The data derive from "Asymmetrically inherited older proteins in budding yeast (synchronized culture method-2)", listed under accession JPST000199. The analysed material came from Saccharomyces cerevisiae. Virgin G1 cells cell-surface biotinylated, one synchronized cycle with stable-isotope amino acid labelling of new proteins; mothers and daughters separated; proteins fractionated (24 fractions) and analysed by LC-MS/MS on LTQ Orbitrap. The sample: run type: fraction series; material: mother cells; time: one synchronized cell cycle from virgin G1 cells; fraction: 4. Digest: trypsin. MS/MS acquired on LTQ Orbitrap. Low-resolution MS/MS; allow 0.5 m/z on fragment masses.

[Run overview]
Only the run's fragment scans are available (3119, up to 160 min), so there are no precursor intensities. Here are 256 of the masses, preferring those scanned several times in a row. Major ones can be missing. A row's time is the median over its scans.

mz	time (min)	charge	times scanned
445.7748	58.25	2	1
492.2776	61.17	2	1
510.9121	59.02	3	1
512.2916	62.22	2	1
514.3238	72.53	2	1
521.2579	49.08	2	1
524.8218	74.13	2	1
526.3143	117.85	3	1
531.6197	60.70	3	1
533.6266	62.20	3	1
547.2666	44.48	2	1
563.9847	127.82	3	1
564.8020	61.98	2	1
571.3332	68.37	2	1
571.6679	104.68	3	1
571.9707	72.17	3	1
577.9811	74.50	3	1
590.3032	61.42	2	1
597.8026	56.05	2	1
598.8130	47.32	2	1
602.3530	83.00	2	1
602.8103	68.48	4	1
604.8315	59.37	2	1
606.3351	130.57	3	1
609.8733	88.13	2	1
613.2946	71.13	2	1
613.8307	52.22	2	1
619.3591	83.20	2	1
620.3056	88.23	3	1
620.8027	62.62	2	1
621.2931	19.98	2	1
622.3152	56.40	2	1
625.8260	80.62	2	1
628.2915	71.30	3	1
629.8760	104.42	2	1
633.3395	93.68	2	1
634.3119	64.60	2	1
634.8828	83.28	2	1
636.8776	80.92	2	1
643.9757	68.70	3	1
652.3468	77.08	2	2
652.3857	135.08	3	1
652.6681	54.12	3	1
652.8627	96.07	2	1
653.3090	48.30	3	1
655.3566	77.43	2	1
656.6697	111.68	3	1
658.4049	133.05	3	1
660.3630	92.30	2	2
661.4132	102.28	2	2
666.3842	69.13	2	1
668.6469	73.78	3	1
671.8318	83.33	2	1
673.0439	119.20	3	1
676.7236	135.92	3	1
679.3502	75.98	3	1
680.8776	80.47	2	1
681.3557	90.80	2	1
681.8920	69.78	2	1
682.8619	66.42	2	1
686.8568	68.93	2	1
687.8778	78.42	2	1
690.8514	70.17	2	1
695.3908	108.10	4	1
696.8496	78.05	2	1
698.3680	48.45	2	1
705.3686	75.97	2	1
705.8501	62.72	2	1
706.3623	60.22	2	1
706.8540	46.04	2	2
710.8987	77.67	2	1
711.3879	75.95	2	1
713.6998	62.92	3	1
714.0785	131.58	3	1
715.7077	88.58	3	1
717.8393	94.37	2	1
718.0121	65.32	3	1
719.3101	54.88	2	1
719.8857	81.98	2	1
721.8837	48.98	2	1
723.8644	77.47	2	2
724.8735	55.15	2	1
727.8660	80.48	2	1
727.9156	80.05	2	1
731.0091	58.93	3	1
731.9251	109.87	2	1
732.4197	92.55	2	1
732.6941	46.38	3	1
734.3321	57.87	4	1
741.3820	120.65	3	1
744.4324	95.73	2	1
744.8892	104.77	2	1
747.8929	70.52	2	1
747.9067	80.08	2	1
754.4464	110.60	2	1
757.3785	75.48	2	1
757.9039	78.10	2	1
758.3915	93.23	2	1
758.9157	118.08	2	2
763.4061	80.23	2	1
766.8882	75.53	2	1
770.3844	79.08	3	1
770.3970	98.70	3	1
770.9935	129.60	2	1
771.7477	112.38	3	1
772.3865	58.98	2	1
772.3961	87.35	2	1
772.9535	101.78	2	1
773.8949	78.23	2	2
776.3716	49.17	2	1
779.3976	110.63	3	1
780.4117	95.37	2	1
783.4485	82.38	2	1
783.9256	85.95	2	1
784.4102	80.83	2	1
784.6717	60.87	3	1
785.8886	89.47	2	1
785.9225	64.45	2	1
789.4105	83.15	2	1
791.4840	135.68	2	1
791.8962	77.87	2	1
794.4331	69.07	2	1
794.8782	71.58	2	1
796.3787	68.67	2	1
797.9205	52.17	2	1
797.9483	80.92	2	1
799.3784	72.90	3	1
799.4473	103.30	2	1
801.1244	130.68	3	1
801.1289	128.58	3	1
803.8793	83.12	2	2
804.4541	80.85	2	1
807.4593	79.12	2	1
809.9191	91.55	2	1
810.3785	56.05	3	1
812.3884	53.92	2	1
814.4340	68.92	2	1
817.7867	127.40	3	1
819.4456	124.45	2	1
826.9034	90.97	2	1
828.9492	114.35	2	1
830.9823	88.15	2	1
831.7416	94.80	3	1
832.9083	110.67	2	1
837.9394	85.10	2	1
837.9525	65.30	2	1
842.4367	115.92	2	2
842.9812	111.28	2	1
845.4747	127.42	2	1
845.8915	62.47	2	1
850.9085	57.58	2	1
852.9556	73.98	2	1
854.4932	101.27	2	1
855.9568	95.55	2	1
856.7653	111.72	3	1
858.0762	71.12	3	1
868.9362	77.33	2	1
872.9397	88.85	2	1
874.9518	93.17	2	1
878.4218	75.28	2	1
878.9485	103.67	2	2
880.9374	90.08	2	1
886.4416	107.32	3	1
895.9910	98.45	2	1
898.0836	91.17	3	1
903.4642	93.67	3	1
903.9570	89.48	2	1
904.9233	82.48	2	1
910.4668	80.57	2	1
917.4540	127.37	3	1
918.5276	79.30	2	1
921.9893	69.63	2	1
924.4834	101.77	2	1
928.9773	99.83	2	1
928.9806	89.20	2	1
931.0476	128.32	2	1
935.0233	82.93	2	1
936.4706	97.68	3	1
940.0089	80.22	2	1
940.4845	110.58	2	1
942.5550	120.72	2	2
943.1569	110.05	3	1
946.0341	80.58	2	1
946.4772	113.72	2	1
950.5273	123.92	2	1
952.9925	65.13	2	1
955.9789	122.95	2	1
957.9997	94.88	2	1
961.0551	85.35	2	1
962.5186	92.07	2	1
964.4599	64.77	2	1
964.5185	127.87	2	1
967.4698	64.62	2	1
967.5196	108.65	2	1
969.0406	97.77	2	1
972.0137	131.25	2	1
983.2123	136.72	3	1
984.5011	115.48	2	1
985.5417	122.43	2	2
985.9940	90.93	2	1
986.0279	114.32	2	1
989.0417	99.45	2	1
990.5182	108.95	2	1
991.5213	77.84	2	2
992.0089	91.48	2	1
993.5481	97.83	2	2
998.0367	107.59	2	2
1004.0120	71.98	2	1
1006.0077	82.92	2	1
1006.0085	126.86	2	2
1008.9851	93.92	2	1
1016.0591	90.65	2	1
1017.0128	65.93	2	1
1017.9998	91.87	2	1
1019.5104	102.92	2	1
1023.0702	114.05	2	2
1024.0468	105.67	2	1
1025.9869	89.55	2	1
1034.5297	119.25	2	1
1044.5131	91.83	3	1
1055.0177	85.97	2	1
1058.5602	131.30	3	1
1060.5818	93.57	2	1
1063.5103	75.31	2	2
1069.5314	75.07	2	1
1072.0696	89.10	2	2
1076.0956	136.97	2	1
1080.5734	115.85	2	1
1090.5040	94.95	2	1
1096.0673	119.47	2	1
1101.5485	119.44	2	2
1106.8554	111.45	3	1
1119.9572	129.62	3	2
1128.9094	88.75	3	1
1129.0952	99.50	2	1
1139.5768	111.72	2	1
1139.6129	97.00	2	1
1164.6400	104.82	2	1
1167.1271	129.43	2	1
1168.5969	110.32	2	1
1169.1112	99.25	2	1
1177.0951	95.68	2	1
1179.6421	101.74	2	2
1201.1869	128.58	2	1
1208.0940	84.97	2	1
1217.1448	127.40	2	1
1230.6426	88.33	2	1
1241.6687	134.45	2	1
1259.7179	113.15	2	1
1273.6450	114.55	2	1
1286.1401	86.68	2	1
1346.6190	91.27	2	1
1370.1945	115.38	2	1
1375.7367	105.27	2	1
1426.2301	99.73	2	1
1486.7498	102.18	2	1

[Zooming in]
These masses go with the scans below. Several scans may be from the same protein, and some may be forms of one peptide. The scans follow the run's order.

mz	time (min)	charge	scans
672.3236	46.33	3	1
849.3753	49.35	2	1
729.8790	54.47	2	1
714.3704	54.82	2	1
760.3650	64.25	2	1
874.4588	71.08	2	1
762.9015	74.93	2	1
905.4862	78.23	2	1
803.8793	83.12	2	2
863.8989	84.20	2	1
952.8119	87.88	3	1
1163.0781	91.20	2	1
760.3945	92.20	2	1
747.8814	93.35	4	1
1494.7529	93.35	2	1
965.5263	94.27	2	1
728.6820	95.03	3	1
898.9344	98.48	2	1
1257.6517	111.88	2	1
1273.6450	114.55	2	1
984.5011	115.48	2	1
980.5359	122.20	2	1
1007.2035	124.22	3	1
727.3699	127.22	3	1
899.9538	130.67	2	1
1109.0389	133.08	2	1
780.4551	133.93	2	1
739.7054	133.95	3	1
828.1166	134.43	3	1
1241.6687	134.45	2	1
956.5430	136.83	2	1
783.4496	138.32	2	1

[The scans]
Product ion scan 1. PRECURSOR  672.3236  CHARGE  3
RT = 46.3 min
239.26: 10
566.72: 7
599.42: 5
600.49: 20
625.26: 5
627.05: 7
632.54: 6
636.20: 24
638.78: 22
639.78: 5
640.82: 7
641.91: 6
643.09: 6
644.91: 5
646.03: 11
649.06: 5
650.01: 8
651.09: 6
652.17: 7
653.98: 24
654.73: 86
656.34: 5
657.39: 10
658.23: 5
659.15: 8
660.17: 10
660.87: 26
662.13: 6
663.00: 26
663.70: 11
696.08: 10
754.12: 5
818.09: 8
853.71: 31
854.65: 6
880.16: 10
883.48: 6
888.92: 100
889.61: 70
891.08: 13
Assigned peaks: b2+ (239.26), y10++ (566.72), b6+ (625.26), y17+++ (638.78), y12++ (696.08), y14++ (818.09), y15++ (853.71), b8+ (883.48)
Hits:
1. THAAEDEESEDNK[+6.0201]LLSSK[+6.0201] | 80%

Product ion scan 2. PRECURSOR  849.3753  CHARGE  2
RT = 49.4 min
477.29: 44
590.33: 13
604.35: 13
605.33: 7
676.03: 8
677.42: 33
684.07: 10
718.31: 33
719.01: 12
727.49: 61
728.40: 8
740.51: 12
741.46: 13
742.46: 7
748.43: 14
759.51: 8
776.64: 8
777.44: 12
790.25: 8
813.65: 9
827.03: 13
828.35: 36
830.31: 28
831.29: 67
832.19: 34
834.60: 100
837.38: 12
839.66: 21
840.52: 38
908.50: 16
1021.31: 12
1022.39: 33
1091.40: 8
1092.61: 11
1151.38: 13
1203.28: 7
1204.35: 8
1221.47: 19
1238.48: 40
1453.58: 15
Assigned peaks: y4+ (477.29), y5+ (590.33), b6+ (676.03), y6+ (677.42), y12++ (684.07), y13++ (727.49), y7+ (748.43), b7+ (790.25), parent-H2O++ (840.52), y8+ (908.50), b9+ (1021.31), y9+ (1022.39), b10-NH3+ (1091.40), y10+ (1151.38), b11-H2O+ (1203.28), b11-NH3+ (1204.35), b11+ (1221.47), y11+ (1238.48), y13+ (1453.58)
Hits:
1. IMSQSENC[+57.0215]ASLSQDK | 99%

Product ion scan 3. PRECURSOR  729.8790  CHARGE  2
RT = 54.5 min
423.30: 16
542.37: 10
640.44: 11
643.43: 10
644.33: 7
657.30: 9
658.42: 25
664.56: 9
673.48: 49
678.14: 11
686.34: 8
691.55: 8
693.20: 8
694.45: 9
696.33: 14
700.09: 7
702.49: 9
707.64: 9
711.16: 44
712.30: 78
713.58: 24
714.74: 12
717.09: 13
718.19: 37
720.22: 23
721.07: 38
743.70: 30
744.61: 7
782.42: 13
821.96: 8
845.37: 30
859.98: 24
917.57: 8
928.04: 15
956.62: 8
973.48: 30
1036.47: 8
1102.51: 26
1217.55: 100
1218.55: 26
Assigned peaks: -
Hits: unidentified

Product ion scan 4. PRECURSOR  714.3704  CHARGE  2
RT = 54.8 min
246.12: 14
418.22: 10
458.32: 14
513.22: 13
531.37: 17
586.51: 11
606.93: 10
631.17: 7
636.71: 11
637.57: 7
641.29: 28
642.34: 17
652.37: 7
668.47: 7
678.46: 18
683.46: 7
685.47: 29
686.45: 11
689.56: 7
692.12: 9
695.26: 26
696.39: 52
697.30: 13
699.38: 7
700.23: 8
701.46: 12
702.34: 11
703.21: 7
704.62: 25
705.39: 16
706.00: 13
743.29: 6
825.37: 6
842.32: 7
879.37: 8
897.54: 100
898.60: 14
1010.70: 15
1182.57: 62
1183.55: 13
Assigned peaks: y2+ (246.12), b4+ (418.22), y4+ (458.32), b5-H2O+ (513.22), b5+ (531.37), y5+ (586.51), y11++ (606.93), y6-NH3+ (668.47), y6+ (685.47), y6+ 13C (686.45), b7+ (743.29), b8-NH3+ (825.37), b8+ (842.32), y8+ (897.54), y8+ 13C (898.60), y9+ (1010.70), b11+ (1182.57), b11+ 13C (1183.55)
Hits:
1. TNSDIPDVKPDVK | 99%

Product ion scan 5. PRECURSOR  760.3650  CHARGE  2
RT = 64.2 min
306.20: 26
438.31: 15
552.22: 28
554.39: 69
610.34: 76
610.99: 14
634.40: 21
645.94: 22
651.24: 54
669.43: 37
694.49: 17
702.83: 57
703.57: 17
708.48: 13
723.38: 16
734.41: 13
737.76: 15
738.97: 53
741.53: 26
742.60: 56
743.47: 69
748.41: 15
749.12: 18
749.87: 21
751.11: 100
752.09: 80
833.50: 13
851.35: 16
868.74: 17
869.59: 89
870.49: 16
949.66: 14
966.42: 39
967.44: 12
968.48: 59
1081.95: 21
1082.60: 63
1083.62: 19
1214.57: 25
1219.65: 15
Assigned peaks: b4+ (438.31), b5+ (552.22), y4+ (554.39), y10++ (610.34), y11++ (645.94), b6+ (651.24), y5+ (669.43), y12++ (702.83), b7-H2O+ (734.41), parent-H2O++ (751.11), b8+ (851.35), y7+ (869.59), y7+ 13C (870.49), b9+ (966.42), b9+ 13C (967.44), y8+ (968.48), y9+ (1082.60), y9+ 13C (1083.62), y10+ (1219.65)
Hits:
1. DNAHNVTVDLEMR[+6.0201] | 99%

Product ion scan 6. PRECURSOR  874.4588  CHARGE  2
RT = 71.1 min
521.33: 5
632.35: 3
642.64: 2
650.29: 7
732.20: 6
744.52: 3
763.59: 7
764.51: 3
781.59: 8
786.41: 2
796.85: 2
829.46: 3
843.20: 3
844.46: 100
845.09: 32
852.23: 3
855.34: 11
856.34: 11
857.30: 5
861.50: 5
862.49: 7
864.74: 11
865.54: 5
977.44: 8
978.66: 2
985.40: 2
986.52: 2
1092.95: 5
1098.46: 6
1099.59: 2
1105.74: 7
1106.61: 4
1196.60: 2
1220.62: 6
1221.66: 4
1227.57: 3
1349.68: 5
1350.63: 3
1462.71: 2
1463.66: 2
Assigned peaks: y4+ (521.33), y5-H2O+ (632.35), y5+ (650.29), y13++ (781.59), y7-H2O+ (844.46), y7+ (862.49), y8+ (977.44), b9+ (985.40), y9+ (1105.74), y9+ 13C (1106.61), y10+ (1220.62), y10+ 13C (1221.66), b11+ (1227.57), y11+ (1349.68), y11+ 13C (1350.63), y12+ (1462.71), y12+ 13C (1463.66)
Hits:
1. SVVIEDKDVIETC[+57.0215]LK | 99%

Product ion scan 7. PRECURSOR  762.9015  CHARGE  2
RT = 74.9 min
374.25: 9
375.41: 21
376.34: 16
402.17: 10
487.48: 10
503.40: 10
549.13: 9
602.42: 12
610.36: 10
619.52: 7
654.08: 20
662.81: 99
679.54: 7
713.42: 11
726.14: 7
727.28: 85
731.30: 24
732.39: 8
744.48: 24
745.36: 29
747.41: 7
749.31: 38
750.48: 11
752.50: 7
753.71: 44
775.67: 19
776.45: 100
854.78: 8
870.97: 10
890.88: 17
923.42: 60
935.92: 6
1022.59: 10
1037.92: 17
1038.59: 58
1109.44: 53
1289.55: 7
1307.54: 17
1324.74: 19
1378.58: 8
Assigned peaks: b5+ (602.42), b6-H2O+ (731.30), b6-H2O+ 13C (732.39), b6+ (749.31), b6+ 13C (750.48), parent-H2O++ (753.71), y6+ (776.45), y7+ (923.42), y8+ (1038.59), b11+ (1378.58)
Hits:
1. IEDEDFLKLM[+15.9949]KK | 90%

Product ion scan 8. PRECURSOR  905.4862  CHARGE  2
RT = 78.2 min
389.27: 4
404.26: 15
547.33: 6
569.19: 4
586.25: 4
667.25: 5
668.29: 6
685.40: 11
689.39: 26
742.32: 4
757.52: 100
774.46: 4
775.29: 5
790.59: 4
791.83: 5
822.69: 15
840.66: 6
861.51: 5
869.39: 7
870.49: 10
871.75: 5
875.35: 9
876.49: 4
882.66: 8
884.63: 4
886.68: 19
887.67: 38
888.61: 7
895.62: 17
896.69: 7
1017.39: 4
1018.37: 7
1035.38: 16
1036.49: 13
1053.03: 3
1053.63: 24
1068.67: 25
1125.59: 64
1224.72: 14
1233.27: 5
Assigned peaks: y3+ (389.27), y5+ (547.33), b5-NH3+ (569.19), b5+ (586.25), b6-H2O+ (667.25), b6-NH3+ (668.29), b6+ (685.40), b7+ (742.32), y7+ (757.52), y8+ (870.49), b10-H2O+ (1035.38), b10+ (1053.63), y10+ (1068.67), y11+ (1125.59), y12+ (1224.72)
Hits:
1. VQENDVGPTIPISATIR | 99%

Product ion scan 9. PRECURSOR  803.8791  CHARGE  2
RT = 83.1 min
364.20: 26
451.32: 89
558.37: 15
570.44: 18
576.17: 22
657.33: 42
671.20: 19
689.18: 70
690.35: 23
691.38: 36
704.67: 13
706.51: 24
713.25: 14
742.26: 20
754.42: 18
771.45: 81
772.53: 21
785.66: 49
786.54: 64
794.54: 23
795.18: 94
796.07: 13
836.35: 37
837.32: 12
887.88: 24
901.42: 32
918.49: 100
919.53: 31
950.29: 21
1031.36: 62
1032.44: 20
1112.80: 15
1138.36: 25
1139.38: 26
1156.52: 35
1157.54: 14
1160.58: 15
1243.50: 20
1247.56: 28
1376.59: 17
Assigned peaks: b5-H2O+ (558.37), y5+ (570.44), b5+ (576.17), y6+ (657.33), b6-H2O+ (671.20), b6+ (689.18), b6+ 13C (690.35), y7+ (771.45), y7+ 13C (772.53), parent-H2O++ (795.18), b7+ (836.35), b7+ 13C (837.32), y8+ (918.49), y8+ 13C (919.53), b8+ (950.29), y9+ (1031.36), y9+ 13C (1032.44), y10+ (1160.58), y11+ (1247.56), y12+ (1376.59)
Hits:
1. MVESEIFNSLSC[+57.0215]GK[+6.0201] | 99%

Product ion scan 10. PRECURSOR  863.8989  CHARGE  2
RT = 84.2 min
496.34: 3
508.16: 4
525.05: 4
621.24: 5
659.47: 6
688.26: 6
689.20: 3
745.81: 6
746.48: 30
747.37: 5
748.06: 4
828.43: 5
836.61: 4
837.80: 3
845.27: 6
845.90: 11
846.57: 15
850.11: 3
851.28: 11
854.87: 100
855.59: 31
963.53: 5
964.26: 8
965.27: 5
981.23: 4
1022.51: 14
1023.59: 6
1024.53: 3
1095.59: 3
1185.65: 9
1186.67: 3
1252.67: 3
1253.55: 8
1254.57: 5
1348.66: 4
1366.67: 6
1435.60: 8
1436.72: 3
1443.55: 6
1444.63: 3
Assigned peaks: y4+ (496.34), b4-NH3+ (525.05), y5+ (659.47), b5-NH3+ (688.26), b5-NH3+ 13C (689.20), y6+ (746.48), y6+ 13C (747.37), b6-NH3+ (851.28), parent-H2O++ (854.87), b7-H2O+ (963.53), b7-NH3+ (964.26), b7-NH3+ 13C (965.27), y8+ (1022.51), y8+ 13C (1023.59), y9+ (1185.65), y9+ 13C (1186.67), y10+ (1348.66), y11+ (1435.60), y11+ 13C (1436.72), b11-H2O+ (1443.55)
Hits:
1. QYSYYYISYDDLK[+6.0201] | 99%

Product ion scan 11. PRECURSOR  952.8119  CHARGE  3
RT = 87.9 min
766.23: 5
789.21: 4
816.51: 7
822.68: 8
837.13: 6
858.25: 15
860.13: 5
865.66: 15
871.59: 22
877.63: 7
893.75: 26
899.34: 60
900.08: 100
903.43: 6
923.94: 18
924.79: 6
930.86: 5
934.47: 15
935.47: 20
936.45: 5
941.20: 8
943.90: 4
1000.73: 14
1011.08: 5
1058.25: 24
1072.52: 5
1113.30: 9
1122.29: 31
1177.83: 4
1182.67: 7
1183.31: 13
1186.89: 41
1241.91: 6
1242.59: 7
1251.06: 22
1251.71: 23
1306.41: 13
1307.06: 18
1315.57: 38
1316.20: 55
Assigned peaks: y7+ (816.51), y15++ (822.68), y16++ (858.25), y17++ (893.75), y19++ (1000.73), y20++ (1058.25), y10+ (1072.52), y21-H2O++ (1113.30), y21++ (1122.29), y22++ (1186.89), y23++ (1251.06), y24++ (1315.57)
Hits:
1. LIEEEQDTLAALETLDAGKPYHSNAK | 90%

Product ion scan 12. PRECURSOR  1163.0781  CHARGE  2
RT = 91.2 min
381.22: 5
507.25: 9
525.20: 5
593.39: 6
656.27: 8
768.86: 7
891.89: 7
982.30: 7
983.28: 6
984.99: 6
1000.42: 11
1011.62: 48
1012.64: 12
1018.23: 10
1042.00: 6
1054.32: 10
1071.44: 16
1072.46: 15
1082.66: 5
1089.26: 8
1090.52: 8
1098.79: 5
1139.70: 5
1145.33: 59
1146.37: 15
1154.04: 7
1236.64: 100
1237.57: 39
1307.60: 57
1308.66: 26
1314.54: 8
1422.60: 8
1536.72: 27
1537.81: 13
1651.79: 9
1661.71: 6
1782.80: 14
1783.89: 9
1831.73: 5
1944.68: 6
Assigned peaks: y3+ (381.22), b5-H2O+ (525.20), y5+ (593.39), b6-H2O+ (656.27), y15++ (768.86), y17++ (891.89), y19++ (984.99), b9-H2O+ (1000.42), y9+ (1011.62), y9+ 13C (1012.64), b9+ (1018.23), y20++ (1042.00), b10-H2O+ (1071.44), y10+ (1082.66), b10+ (1089.26), y21++ (1098.79), y11+ (1139.70), parent-H2O++ (1154.04), y12+ (1236.64), y12+ 13C (1237.57), y13+ (1307.60), y13+ 13C (1308.66), b13+ (1314.54), y14+ (1422.60), y15+ (1536.72), y15+ 13C (1537.81), y16+ (1651.79), b16+ (1661.71), y17+ (1782.80), y17+ 13C (1783.89), b18+ (1831.73), b19+ (1944.68)
Hits:
1. ENLSVMDNDAPGAPHLAVLSFK | 99%

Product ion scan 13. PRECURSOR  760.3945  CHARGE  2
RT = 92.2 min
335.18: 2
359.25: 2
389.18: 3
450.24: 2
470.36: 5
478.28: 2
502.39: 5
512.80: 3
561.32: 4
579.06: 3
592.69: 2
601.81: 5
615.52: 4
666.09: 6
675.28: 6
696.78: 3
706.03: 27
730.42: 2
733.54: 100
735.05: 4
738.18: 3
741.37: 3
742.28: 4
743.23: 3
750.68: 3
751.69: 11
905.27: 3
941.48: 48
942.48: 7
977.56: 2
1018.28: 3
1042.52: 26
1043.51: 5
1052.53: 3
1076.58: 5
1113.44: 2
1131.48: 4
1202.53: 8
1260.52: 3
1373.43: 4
Assigned peaks: y3+ (389.18), a4+ (450.24), y4+ (502.39), b5-H2O+ (561.32), b5+ (579.06), y10++ (601.81), y5+ (615.52), y11++ (675.28), y6+ (730.42), b8+ (905.27), y8+ (941.48), y8+ 13C (942.48), b9+ (1018.28), y9+ (1042.52), y9+ 13C (1043.51), b10-H2O+ (1113.44), b10+ (1131.48), y10+ (1202.53), b11+ (1260.52)
Hits:
1. LGFC[+57.0215]TPNDIIELK | 99%

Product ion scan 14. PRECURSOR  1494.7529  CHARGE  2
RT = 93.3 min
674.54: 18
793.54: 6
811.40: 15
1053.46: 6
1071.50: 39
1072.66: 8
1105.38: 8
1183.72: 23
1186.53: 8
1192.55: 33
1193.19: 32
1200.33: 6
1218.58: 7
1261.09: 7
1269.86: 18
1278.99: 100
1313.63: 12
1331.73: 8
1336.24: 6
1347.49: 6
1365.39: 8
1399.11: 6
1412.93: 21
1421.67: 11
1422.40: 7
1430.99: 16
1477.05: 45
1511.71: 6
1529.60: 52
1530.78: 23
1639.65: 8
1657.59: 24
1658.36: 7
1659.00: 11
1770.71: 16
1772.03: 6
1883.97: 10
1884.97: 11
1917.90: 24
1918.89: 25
Assigned peaks: y6+ (674.54), y7-H2O+ (793.54), y7+ (811.40), y9-H2O+ (1053.46), y9+ (1071.50), y9+ 13C (1072.66), b12+ (1105.38), y22-H2O++ (1183.72), y10+ (1186.53), y22++ (1192.55), b13-H2O+ (1200.33), b13+ (1218.58), y24-H2O++ (1269.86), y24++ (1278.99), b14-H2O+ (1313.63), b14+ (1331.73), y25++ (1336.24), b26++ (1365.39), b27++ or y27++ (1421.67), y13-H2O+ (1511.71), y13+ (1529.60), y13+ 13C (1530.78), y14-H2O+ (1639.65), y14+ (1657.59), y15+ (1770.71), y16+ (1883.97), y16+ 13C (1884.97), b19+ (1917.90), b19+ 13C (1918.89)
Hits:
1. FVADGDIGSGSVIIKPFVDMEHPETSIK | 90%

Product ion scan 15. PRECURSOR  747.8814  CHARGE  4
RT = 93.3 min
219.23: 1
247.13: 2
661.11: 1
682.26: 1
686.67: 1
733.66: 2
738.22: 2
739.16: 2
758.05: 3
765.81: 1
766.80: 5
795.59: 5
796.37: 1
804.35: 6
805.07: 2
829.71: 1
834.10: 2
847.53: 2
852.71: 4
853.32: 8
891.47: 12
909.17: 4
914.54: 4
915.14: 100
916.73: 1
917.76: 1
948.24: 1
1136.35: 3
Assigned peaks: b2+ (247.13), y21+++ (758.05), y22+++ (795.59), b23+++ (805.07), y23+++ (834.10), y25+++ or a10+ (891.47), y26+++ (915.14), y21++ (1136.35)
Hits:
1. FVADGDIGSGSVIIKPFVDMEHPETSIK | 90%

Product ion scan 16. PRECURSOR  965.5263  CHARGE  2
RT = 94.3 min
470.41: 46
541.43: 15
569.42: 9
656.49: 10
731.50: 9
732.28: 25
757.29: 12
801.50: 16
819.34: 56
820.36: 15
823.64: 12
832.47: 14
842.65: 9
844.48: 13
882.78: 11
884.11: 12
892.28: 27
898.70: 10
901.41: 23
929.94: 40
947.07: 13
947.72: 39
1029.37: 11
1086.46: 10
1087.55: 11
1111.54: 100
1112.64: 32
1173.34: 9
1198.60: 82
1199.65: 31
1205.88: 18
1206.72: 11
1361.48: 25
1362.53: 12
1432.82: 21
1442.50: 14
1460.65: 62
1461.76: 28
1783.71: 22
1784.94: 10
Assigned peaks: y4+ (470.41), y5+ (541.43), b6+ (569.42), y6+ (656.49), b7+ (732.28), y7+ (757.29), b8-H2O+ (801.50), b8+ (819.34), b8+ 13C (820.36), y8+ (844.48), y9+ (901.41), b10+ (1029.37), b11+ (1086.46), y11+ (1111.54), y11+ 13C (1112.64), b12+ (1173.34), y12+ (1198.60), y12+ 13C (1199.65), y13+ (1361.48), y13+ 13C (1362.53), y14+ (1432.82), b15-H2O+ (1442.50), b15+ (1460.65), b15+ 13C (1461.76), b18+ (1783.71)
Hits:
1. GIVVEAYSPLGSTDAPLLK | 99%

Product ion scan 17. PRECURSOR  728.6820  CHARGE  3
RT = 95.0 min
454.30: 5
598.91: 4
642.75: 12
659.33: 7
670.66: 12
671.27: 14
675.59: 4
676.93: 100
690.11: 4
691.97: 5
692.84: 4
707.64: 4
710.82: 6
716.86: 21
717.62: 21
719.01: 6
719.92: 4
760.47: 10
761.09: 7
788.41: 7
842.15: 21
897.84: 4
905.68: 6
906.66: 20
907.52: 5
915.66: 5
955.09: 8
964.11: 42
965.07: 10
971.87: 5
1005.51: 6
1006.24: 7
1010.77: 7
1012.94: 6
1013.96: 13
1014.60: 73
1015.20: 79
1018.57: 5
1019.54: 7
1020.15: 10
Assigned peaks: y7++ (454.30), y10++ (642.75), y16+++ (676.93), y11++ (691.97), b13++ or y12++ (760.47), y13++ (842.15), y14++ (906.66), y15++ (964.11), y16++ (1014.60)
Hits:
1. GVTDEYHVFNDLEHFVEK[+6.0201] | 90%

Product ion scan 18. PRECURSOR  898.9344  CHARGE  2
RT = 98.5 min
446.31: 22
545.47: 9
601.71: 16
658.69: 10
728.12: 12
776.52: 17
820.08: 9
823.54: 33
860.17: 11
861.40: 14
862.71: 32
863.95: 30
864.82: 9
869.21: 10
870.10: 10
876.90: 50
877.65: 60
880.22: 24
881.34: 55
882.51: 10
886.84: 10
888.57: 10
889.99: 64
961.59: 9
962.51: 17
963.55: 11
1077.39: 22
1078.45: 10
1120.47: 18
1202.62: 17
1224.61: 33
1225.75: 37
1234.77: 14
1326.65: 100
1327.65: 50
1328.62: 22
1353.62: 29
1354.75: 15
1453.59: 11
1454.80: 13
Assigned peaks: y4+ (446.31), y5+ (545.47), y7+ (776.52), parent-H2O++ (889.99), y8+ (962.51), y8+ 13C (963.55), y9+ (1077.39), y9+ 13C (1078.45), y10+ (1224.61), y11+ (1353.62), y11+ 13C (1354.75)
Hits:
1. IGSSVEFDWC[+57.0215]AVTAVR | 90%

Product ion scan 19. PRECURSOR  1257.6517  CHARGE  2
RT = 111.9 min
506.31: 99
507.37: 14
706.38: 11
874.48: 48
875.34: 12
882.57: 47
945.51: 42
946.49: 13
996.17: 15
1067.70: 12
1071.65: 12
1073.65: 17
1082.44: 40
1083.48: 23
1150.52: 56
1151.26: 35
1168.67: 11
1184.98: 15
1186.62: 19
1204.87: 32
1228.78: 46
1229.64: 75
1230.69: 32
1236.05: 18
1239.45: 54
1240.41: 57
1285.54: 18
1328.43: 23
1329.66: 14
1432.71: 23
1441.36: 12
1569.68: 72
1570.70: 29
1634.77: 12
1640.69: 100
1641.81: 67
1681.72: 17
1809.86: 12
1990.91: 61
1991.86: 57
Assigned peaks: y4+ (506.31), y4+ 13C (507.37), y6+ (706.38), y8+ (874.48), y8+ 13C (875.34), y9+ or b8+ (945.51), b18-H2O++ (996.17), b9+ (1073.65), y10+ (1082.44), y10+ 13C (1083.48), y20++ (1150.52), b10-H2O+ (1168.67), b10+ (1186.62), y11+ (1229.64), y11+ 13C (1230.69), b11+ (1285.54), y12+ (1328.43), b12+ (1432.71), y14+ or b13+ (1569.68), b14+ (1640.69), b14+ 13C (1641.81), y15-NH3+ (1681.72), y16-H2O+ (1809.86), b18-H2O+ (1990.91), b18-H2O+ 13C (1991.86)
Hits:
1. ITPVEFEEQLVFHAPASIPFDK | 99%

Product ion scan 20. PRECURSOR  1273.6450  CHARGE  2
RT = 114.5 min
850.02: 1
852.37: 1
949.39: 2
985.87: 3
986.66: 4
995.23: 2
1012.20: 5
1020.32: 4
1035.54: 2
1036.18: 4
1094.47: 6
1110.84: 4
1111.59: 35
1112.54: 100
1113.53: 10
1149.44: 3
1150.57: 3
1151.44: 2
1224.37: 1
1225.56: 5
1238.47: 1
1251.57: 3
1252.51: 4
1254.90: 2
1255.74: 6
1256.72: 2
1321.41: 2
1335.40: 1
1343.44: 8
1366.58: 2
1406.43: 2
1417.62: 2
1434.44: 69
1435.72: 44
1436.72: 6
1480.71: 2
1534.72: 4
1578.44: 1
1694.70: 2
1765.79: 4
Assigned peaks: b8+ (1012.20), b9+ (1111.59), y10+ (1112.54), y10+ 13C (1113.53), y11+ (1225.56), b11+ (1321.41), b12+ (1434.44), y13+ (1435.72), y13+ 13C (1436.72), y14+ (1534.72), y15+ (1694.70), y16+ (1765.79)
Hits:
1. VC[+57.0215]QYMVAC[+57.0215]VPLLPPPEDVAFLK | 90%

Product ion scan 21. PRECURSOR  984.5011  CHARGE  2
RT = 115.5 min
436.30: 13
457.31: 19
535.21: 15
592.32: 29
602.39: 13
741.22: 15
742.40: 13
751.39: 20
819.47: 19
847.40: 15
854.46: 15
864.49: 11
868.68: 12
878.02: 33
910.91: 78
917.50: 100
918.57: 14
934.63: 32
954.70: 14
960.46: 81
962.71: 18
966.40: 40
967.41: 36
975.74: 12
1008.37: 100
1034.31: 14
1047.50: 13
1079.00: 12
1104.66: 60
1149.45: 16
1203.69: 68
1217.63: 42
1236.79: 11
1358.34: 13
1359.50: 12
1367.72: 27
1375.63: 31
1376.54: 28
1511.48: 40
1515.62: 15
Assigned peaks: y3+ (436.30), y4+ (535.21), y5+ (592.32), b7+ (751.39), y7+ (819.47), b8-NH3+ (847.40), b8+ (864.49), y16++ (878.02), y8+ (934.63), parent-H2O++ (975.74), b10+ (1034.31), y9+ (1047.50), y10+ (1104.66), b11+ (1149.45), y11+ (1217.63), b15-NH3+ (1515.62)
Hits:
1. NVFEGGFLGLDNIGVFNR | 99%

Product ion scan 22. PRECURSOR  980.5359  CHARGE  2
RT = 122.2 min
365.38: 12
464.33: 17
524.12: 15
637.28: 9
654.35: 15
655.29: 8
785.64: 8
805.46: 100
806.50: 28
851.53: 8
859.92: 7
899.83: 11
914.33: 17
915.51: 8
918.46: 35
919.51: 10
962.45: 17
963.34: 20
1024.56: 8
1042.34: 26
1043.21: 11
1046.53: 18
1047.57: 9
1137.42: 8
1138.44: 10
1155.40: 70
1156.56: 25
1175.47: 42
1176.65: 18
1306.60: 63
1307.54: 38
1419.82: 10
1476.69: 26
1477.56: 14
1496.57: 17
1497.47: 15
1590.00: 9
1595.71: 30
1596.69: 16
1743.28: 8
Assigned peaks: y3+ (365.38), y4+ (464.33), b5-NH3+ (524.12), b6-NH3+ (637.28), b6+ (654.35), b6+ 13C (655.29), y7+ (805.46), y7+ 13C (806.50), y15++ (859.92), b8+ (914.33), b8+ 13C (915.51), y8+ (918.46), y8+ 13C (919.51), b9-H2O+ (1024.56), b9+ (1042.34), b9+ 13C (1043.21), y9+ (1046.53), y9+ 13C (1047.57), b10-H2O+ (1137.42), b10-NH3+ (1138.44), b10+ (1155.40), b10+ 13C (1156.56), y10+ (1175.47), y10+ 13C (1176.65), y11+ (1306.60), y11+ 13C (1307.54), y12+ (1419.82), y13+ (1476.69), y13+ 13C (1477.56), b13+ (1496.57), b13+ 13C (1497.47), y14+ (1590.00), b14+ (1595.71), b14+ 13C (1596.69)
Hits:
1. LQELGIMEQIPMIVFAK | 99%

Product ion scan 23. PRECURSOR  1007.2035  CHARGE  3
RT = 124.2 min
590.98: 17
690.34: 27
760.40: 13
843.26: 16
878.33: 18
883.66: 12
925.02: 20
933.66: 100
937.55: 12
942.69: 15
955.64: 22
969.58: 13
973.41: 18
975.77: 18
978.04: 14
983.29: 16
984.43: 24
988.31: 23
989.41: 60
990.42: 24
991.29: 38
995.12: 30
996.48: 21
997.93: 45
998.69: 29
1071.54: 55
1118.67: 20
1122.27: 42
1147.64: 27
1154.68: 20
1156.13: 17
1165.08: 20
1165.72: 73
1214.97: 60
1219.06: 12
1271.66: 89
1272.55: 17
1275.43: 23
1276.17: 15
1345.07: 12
Assigned peaks: b6+ (690.34), b7-NH3+ (760.40), b8+ (878.33), y17++ (933.66), b17-H2O++ (937.55), b9-H2O+ (973.41), b9+ (991.29), b18++ (996.48), y19++ (1071.54), y20++ (1122.27), b10+ (1154.68), y21++ (1165.72), y22++ (1214.97), b22++ (1219.06), y23++ (1271.66), y24++ (1345.07)
Hits:
1. DNTFIVSTLYPTSTDVHVFEVALPLIK | 90%

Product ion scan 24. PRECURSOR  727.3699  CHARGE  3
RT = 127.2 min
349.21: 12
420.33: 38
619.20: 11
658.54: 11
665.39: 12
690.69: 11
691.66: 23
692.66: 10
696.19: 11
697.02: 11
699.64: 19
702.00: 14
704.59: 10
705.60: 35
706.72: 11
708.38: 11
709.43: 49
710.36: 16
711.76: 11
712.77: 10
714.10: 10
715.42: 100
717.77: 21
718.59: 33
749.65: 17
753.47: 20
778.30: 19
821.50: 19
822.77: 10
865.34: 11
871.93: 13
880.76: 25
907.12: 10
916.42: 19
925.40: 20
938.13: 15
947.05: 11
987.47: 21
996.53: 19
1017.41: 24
Assigned peaks: y13++ (658.54), b6+ (665.39), y14++ (702.00), b14-H2O++ (705.60), y7+ (753.47), b7+ (778.30), b16++ (821.50), b8+ (865.34), y9+ (925.40), y18++ (947.05), y10+ or y19++ (996.53)
Hits:
1. STVETFISSMTATADVLAMAK[+6.0201] | 85%

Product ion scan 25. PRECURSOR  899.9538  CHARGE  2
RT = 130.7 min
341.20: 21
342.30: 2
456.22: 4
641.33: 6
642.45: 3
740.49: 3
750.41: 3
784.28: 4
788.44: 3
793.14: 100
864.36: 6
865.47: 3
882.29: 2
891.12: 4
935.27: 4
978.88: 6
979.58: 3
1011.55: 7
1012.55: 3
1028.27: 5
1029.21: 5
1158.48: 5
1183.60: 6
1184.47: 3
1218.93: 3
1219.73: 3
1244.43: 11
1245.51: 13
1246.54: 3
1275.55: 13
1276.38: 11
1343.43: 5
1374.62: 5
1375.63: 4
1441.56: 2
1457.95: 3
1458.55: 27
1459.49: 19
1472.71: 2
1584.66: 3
Assigned peaks: y3+ (341.20), y4+ (456.22), b6+ (641.33), b6+ 13C (642.45), y6+ (750.41), b7+ (788.44), y13++ (793.14), y7+ (864.36), y7+ 13C (865.47), parent-H2O++ (891.12), y8+ (1011.55), y8+ 13C (1012.55), y9+ (1158.48), y10+ (1245.51), y10+ 13C (1246.54), y11+ (1374.62), y11+ 13C (1375.63), b12-NH3+ (1441.56), b12+ (1458.55), b12+ 13C (1459.49), y13+ (1584.66)
Hits:
1. ITPIESFFNFFDPPK | 99%

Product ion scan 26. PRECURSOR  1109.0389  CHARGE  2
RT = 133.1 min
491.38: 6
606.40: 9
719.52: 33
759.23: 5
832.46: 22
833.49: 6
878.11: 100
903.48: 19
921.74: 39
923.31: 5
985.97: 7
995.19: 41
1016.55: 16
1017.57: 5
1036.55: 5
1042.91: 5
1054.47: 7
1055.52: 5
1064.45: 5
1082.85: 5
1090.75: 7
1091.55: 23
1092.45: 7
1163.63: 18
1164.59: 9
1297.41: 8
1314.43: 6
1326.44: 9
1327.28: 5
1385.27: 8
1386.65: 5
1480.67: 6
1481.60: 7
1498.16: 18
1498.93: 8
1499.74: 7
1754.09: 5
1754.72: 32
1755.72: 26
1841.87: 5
Assigned peaks: y4+ (491.38), y5+ (606.40), y6+ (719.52), b7-H2O+ (759.23), y7+ (832.46), y7+ 13C (833.49), y15++ (878.11), y8+ (903.48), y16++ (921.74), y17-H2O++ (985.97), y17++ (995.19), y9+ (1016.55), y9+ 13C (1017.57), b9-H2O+ (1036.55), b9+ (1054.47), b9+ 13C (1055.52), y10+ (1163.63), y10+ 13C (1164.59), b11-NH3+ (1297.41), b11+ (1314.43), y11+ (1326.44), y11+ 13C (1327.28), b13-NH3+ (1481.60), y15+ (1754.72), y15+ 13C (1755.72), y16+ (1841.87)
Hits:
1. VEFSPC[+57.0215]GNYFLAILDNVMK | 99%

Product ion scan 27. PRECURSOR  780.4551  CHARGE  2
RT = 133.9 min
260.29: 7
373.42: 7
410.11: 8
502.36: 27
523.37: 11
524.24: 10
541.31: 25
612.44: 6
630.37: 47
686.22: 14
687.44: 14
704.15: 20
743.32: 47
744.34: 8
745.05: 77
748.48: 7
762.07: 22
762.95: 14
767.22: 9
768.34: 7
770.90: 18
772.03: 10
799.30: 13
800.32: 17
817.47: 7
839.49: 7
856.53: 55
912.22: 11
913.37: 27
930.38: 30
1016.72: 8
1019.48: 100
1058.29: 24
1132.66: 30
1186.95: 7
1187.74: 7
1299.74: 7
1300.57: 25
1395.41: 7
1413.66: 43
Assigned peaks: y2+ (260.29), y3+ (373.42), b4-H2O+ (410.11), y4+ (502.36), b5-H2O+ (523.37), b5+ (541.31), y5-H2O+ (612.44), y5+ (630.37), b6-H2O+ (686.22), b6+ (704.15), y6+ (743.32), y6+ 13C (744.34), b7-H2O+ (799.30), b7-NH3+ (800.32), b7+ (817.47), y7-NH3+ (839.49), y7+ (856.53), b8-H2O+ (912.22), b8-NH3+ (913.37), b8+ (930.38), y8+ (1019.48), b9+ (1058.29), y9+ (1132.66), b10+ (1187.74), b11+ (1300.57), b12+ (1413.66)
Hits:
1. EANLLYILQEIIK | 99%

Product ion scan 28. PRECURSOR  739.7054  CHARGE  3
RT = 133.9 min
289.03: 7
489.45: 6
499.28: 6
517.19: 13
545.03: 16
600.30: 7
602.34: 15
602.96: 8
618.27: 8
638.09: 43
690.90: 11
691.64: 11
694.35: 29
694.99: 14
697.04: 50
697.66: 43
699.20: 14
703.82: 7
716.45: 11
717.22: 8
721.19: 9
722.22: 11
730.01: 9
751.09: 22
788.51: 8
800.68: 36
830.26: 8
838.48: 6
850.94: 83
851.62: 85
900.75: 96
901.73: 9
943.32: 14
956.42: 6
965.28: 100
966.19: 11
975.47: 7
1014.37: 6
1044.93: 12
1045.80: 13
Assigned peaks: b3+ (289.03), b5+ (517.19), y9++ (545.03), b6-H2O+ (600.30), y10++ or y5-H2O+ (602.34), b6+ (618.27), y11++ (638.09), y12++ (694.35), y18+++ (697.04), b7-H2O+ (699.20), y13++ (751.09), y14++ (800.68), b8+ (830.26), y7+ (838.48), y15++ (850.94), y16++ (900.75), b9+ (943.32), y17++ (965.28), y8+ (975.47), b10+ (1014.37), y18++ (1044.93)
Hits:
1. AGC[+57.0215]EVTVLLADLHAFLDNMK | 99%

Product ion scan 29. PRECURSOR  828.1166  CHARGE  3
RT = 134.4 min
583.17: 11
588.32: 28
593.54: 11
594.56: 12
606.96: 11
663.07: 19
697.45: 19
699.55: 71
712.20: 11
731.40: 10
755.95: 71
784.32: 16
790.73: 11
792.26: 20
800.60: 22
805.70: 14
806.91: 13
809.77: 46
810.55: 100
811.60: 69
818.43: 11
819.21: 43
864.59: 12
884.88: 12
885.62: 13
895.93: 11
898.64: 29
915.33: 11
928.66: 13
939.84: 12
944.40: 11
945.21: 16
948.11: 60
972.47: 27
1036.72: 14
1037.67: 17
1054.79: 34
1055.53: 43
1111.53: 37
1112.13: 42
Assigned peaks: y5+ (588.32), b12++ (606.96), b14++ (699.55), b15++ (755.95), b16++ (784.32), y7+ (800.60), b9+ (928.66), b19++ (948.11), y9+ (972.47), b21++ (1055.53), b22++ (1111.53)
Hits:
1. ILSC[+57.0215]AGNVINVANAIGDIVDVLNK | 60%

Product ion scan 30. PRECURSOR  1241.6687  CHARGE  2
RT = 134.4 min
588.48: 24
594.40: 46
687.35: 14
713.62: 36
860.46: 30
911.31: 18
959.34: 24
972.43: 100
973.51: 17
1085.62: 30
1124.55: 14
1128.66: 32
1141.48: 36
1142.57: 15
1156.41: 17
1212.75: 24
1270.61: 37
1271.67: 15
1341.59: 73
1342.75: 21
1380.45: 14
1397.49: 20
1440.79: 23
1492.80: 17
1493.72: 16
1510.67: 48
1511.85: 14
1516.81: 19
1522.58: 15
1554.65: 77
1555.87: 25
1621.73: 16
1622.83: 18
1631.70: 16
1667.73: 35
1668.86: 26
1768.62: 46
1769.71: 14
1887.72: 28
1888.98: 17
Assigned peaks: y5+ (588.48), y6+ (687.35), b9-NH3+ (911.31), y9+ (972.43), y9+ 13C (973.51), y10+ (1085.62), b11-NH3+ (1124.55), y22++ (1128.66), b11+ (1141.48), b11+ 13C (1142.57), y11+ (1156.41), b12+ (1212.75), y12+ (1270.61), y12+ 13C (1271.67), y13+ (1341.59), y13+ 13C (1342.75), b14-NH3+ (1380.45), b14+ (1397.49), y14+ (1440.79), b15-H2O+ (1492.80), b15+ (1510.67), b15+ 13C (1511.85), y15+ (1554.65), y16+ (1667.73), y16+ 13C (1668.86)
Hits:
1. ILSC[+57.0215]AGNVINVANAIGDIVDVLNK | 90%

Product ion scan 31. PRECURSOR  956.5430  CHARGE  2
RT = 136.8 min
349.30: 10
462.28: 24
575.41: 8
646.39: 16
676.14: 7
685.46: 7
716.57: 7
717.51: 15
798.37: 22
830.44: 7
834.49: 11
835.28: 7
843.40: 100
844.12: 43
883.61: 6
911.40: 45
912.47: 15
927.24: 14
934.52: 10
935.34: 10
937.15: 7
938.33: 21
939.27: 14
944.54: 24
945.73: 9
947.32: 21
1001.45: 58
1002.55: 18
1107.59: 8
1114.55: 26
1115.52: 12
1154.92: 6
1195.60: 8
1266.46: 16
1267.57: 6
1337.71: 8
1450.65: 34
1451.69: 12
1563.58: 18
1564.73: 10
Assigned peaks: y3+ (349.30), y4+ (462.28), y5+ (575.41), y6+ (646.39), b6+ (685.46), y7+ (717.51), b7+ (798.37), y8+ (830.44), y16-H2O++ (834.49), y16++ (843.40), a8+ (883.61), b8+ (911.40), b8+ 13C (912.47), y9+ (944.54), y9+ 13C (945.73), parent-H2O++ (947.32), y10+ (1001.45), y10+ 13C (1002.55), y11+ (1114.55), y11+ 13C (1115.52), b11+ (1195.60), b12+ (1266.46), b12+ 13C (1267.57), b13+ (1337.71), b14+ (1450.65), b14+ 13C (1451.69)
Hits:
1. IIPMETLIGNIAAILSDK | 99%

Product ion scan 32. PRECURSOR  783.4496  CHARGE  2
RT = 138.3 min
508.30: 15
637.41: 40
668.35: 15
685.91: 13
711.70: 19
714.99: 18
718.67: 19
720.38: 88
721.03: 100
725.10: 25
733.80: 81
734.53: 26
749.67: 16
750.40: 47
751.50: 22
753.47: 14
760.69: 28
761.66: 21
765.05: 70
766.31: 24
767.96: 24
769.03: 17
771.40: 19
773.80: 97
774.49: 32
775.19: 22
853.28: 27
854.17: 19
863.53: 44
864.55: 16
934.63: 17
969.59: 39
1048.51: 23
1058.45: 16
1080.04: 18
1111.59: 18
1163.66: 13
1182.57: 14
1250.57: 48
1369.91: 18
Assigned peaks: -
Hits: not identified

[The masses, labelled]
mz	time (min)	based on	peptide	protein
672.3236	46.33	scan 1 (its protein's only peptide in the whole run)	THAAEDEESEDNK[+6.0201]LLSSK[+6.0201] (uncertain)	COG6, if the peptide is right (rests on one peptide)
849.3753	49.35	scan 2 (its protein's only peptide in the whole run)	IMSQSENC[+57.0215]ASLSQDK	UTP20 (rests on one peptide)
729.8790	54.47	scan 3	unknown	-
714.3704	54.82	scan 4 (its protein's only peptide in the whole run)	TNSDIPDVKPDVK	UTP7 (rests on one peptide)
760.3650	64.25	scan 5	DNAHNVTVDLEMR[+6.0201]	NAP1
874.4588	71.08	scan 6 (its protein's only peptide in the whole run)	SVVIEDKDVIETC[+57.0215]LK	CHA1 (rests on one peptide)
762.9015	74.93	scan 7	IEDEDFLKLM[+15.9949]KK	MTR4
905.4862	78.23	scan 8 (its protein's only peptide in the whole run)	VQENDVGPTIPISATIR	RCK2 (rests on one peptide)
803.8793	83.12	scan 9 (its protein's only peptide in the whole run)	MVESEIFNSLSC[+57.0215]GK[+6.0201]	RKR1 (rests on one peptide)
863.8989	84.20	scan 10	QYSYYYISYDDLK[+6.0201]	VTC4
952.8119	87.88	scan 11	LIEEEQDTLAALETLDAGKPYHSNAK	ALD2
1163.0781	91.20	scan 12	ENLSVMDNDAPGAPHLAVLSFK	UGA1
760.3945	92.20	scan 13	LGFC[+57.0215]TPNDIIELK	MTR4
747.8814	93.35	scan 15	FVADGDIGSGSVIIKPFVDMEHPETSIK	POL30
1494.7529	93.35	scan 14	FVADGDIGSGSVIIKPFVDMEHPETSIK	POL30
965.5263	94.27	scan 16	GIVVEAYSPLGSTDAPLLK	GCY1
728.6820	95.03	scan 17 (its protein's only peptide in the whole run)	GVTDEYHVFNDLEHFVEK[+6.0201]	YJU3 (rests on one peptide)
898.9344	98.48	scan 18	IGSSVEFDWC[+57.0215]AVTAVR	URA2
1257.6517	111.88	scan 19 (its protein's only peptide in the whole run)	ITPVEFEEQLVFHAPASIPFDK	PDX1 (rests on one peptide)
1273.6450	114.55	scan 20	VC[+57.0215]QYMVAC[+57.0215]VPLLPPPEDVAFLK	RPN1
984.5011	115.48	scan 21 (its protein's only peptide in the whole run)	NVFEGGFLGLDNIGVFNR	YMR196W (rests on one peptide)
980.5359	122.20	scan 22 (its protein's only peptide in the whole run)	LQELGIMEQIPMIVFAK	HEM12 (rests on one peptide)
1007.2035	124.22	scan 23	DNTFIVSTLYPTSTDVHVFEVALPLIK	ARC1
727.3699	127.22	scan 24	STVETFISSMTATADVLAMAK[+6.0201]	RIP1
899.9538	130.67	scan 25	ITPIESFFNFFDPPK	NAP1
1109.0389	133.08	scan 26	VEFSPC[+57.0215]GNYFLAILDNVMK	TIF34
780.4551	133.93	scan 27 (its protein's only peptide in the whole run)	EANLLYILQEIIK	DBP10 (rests on one peptide)
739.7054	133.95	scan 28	AGC[+57.0215]EVTVLLADLHAFLDNMK	TYS1
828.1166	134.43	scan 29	ILSC[+57.0215]AGNVINVANAIGDIVDVLNK (uncertain)	HEK2, if the peptide is right
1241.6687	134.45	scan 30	ILSC[+57.0215]AGNVINVANAIGDIVDVLNK	HEK2
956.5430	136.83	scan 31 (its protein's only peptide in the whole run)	IIPMETLIGNIAAILSDK	UFD4 (rests on one peptide)
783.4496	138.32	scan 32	unknown	-

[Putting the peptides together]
- Scans 5 and 25: 2 peptides of Nucleosome assembly protein (NAP1, P25293). These scans cover residues 278-290 and 306-320 of its 417 residues.
- Scans 7 and 13: 2 peptides of ATP-dependent RNA helicase DOB1 (MTR4, P47047). These scans cover residues 816-827 and 892-904 of its 1073 residues.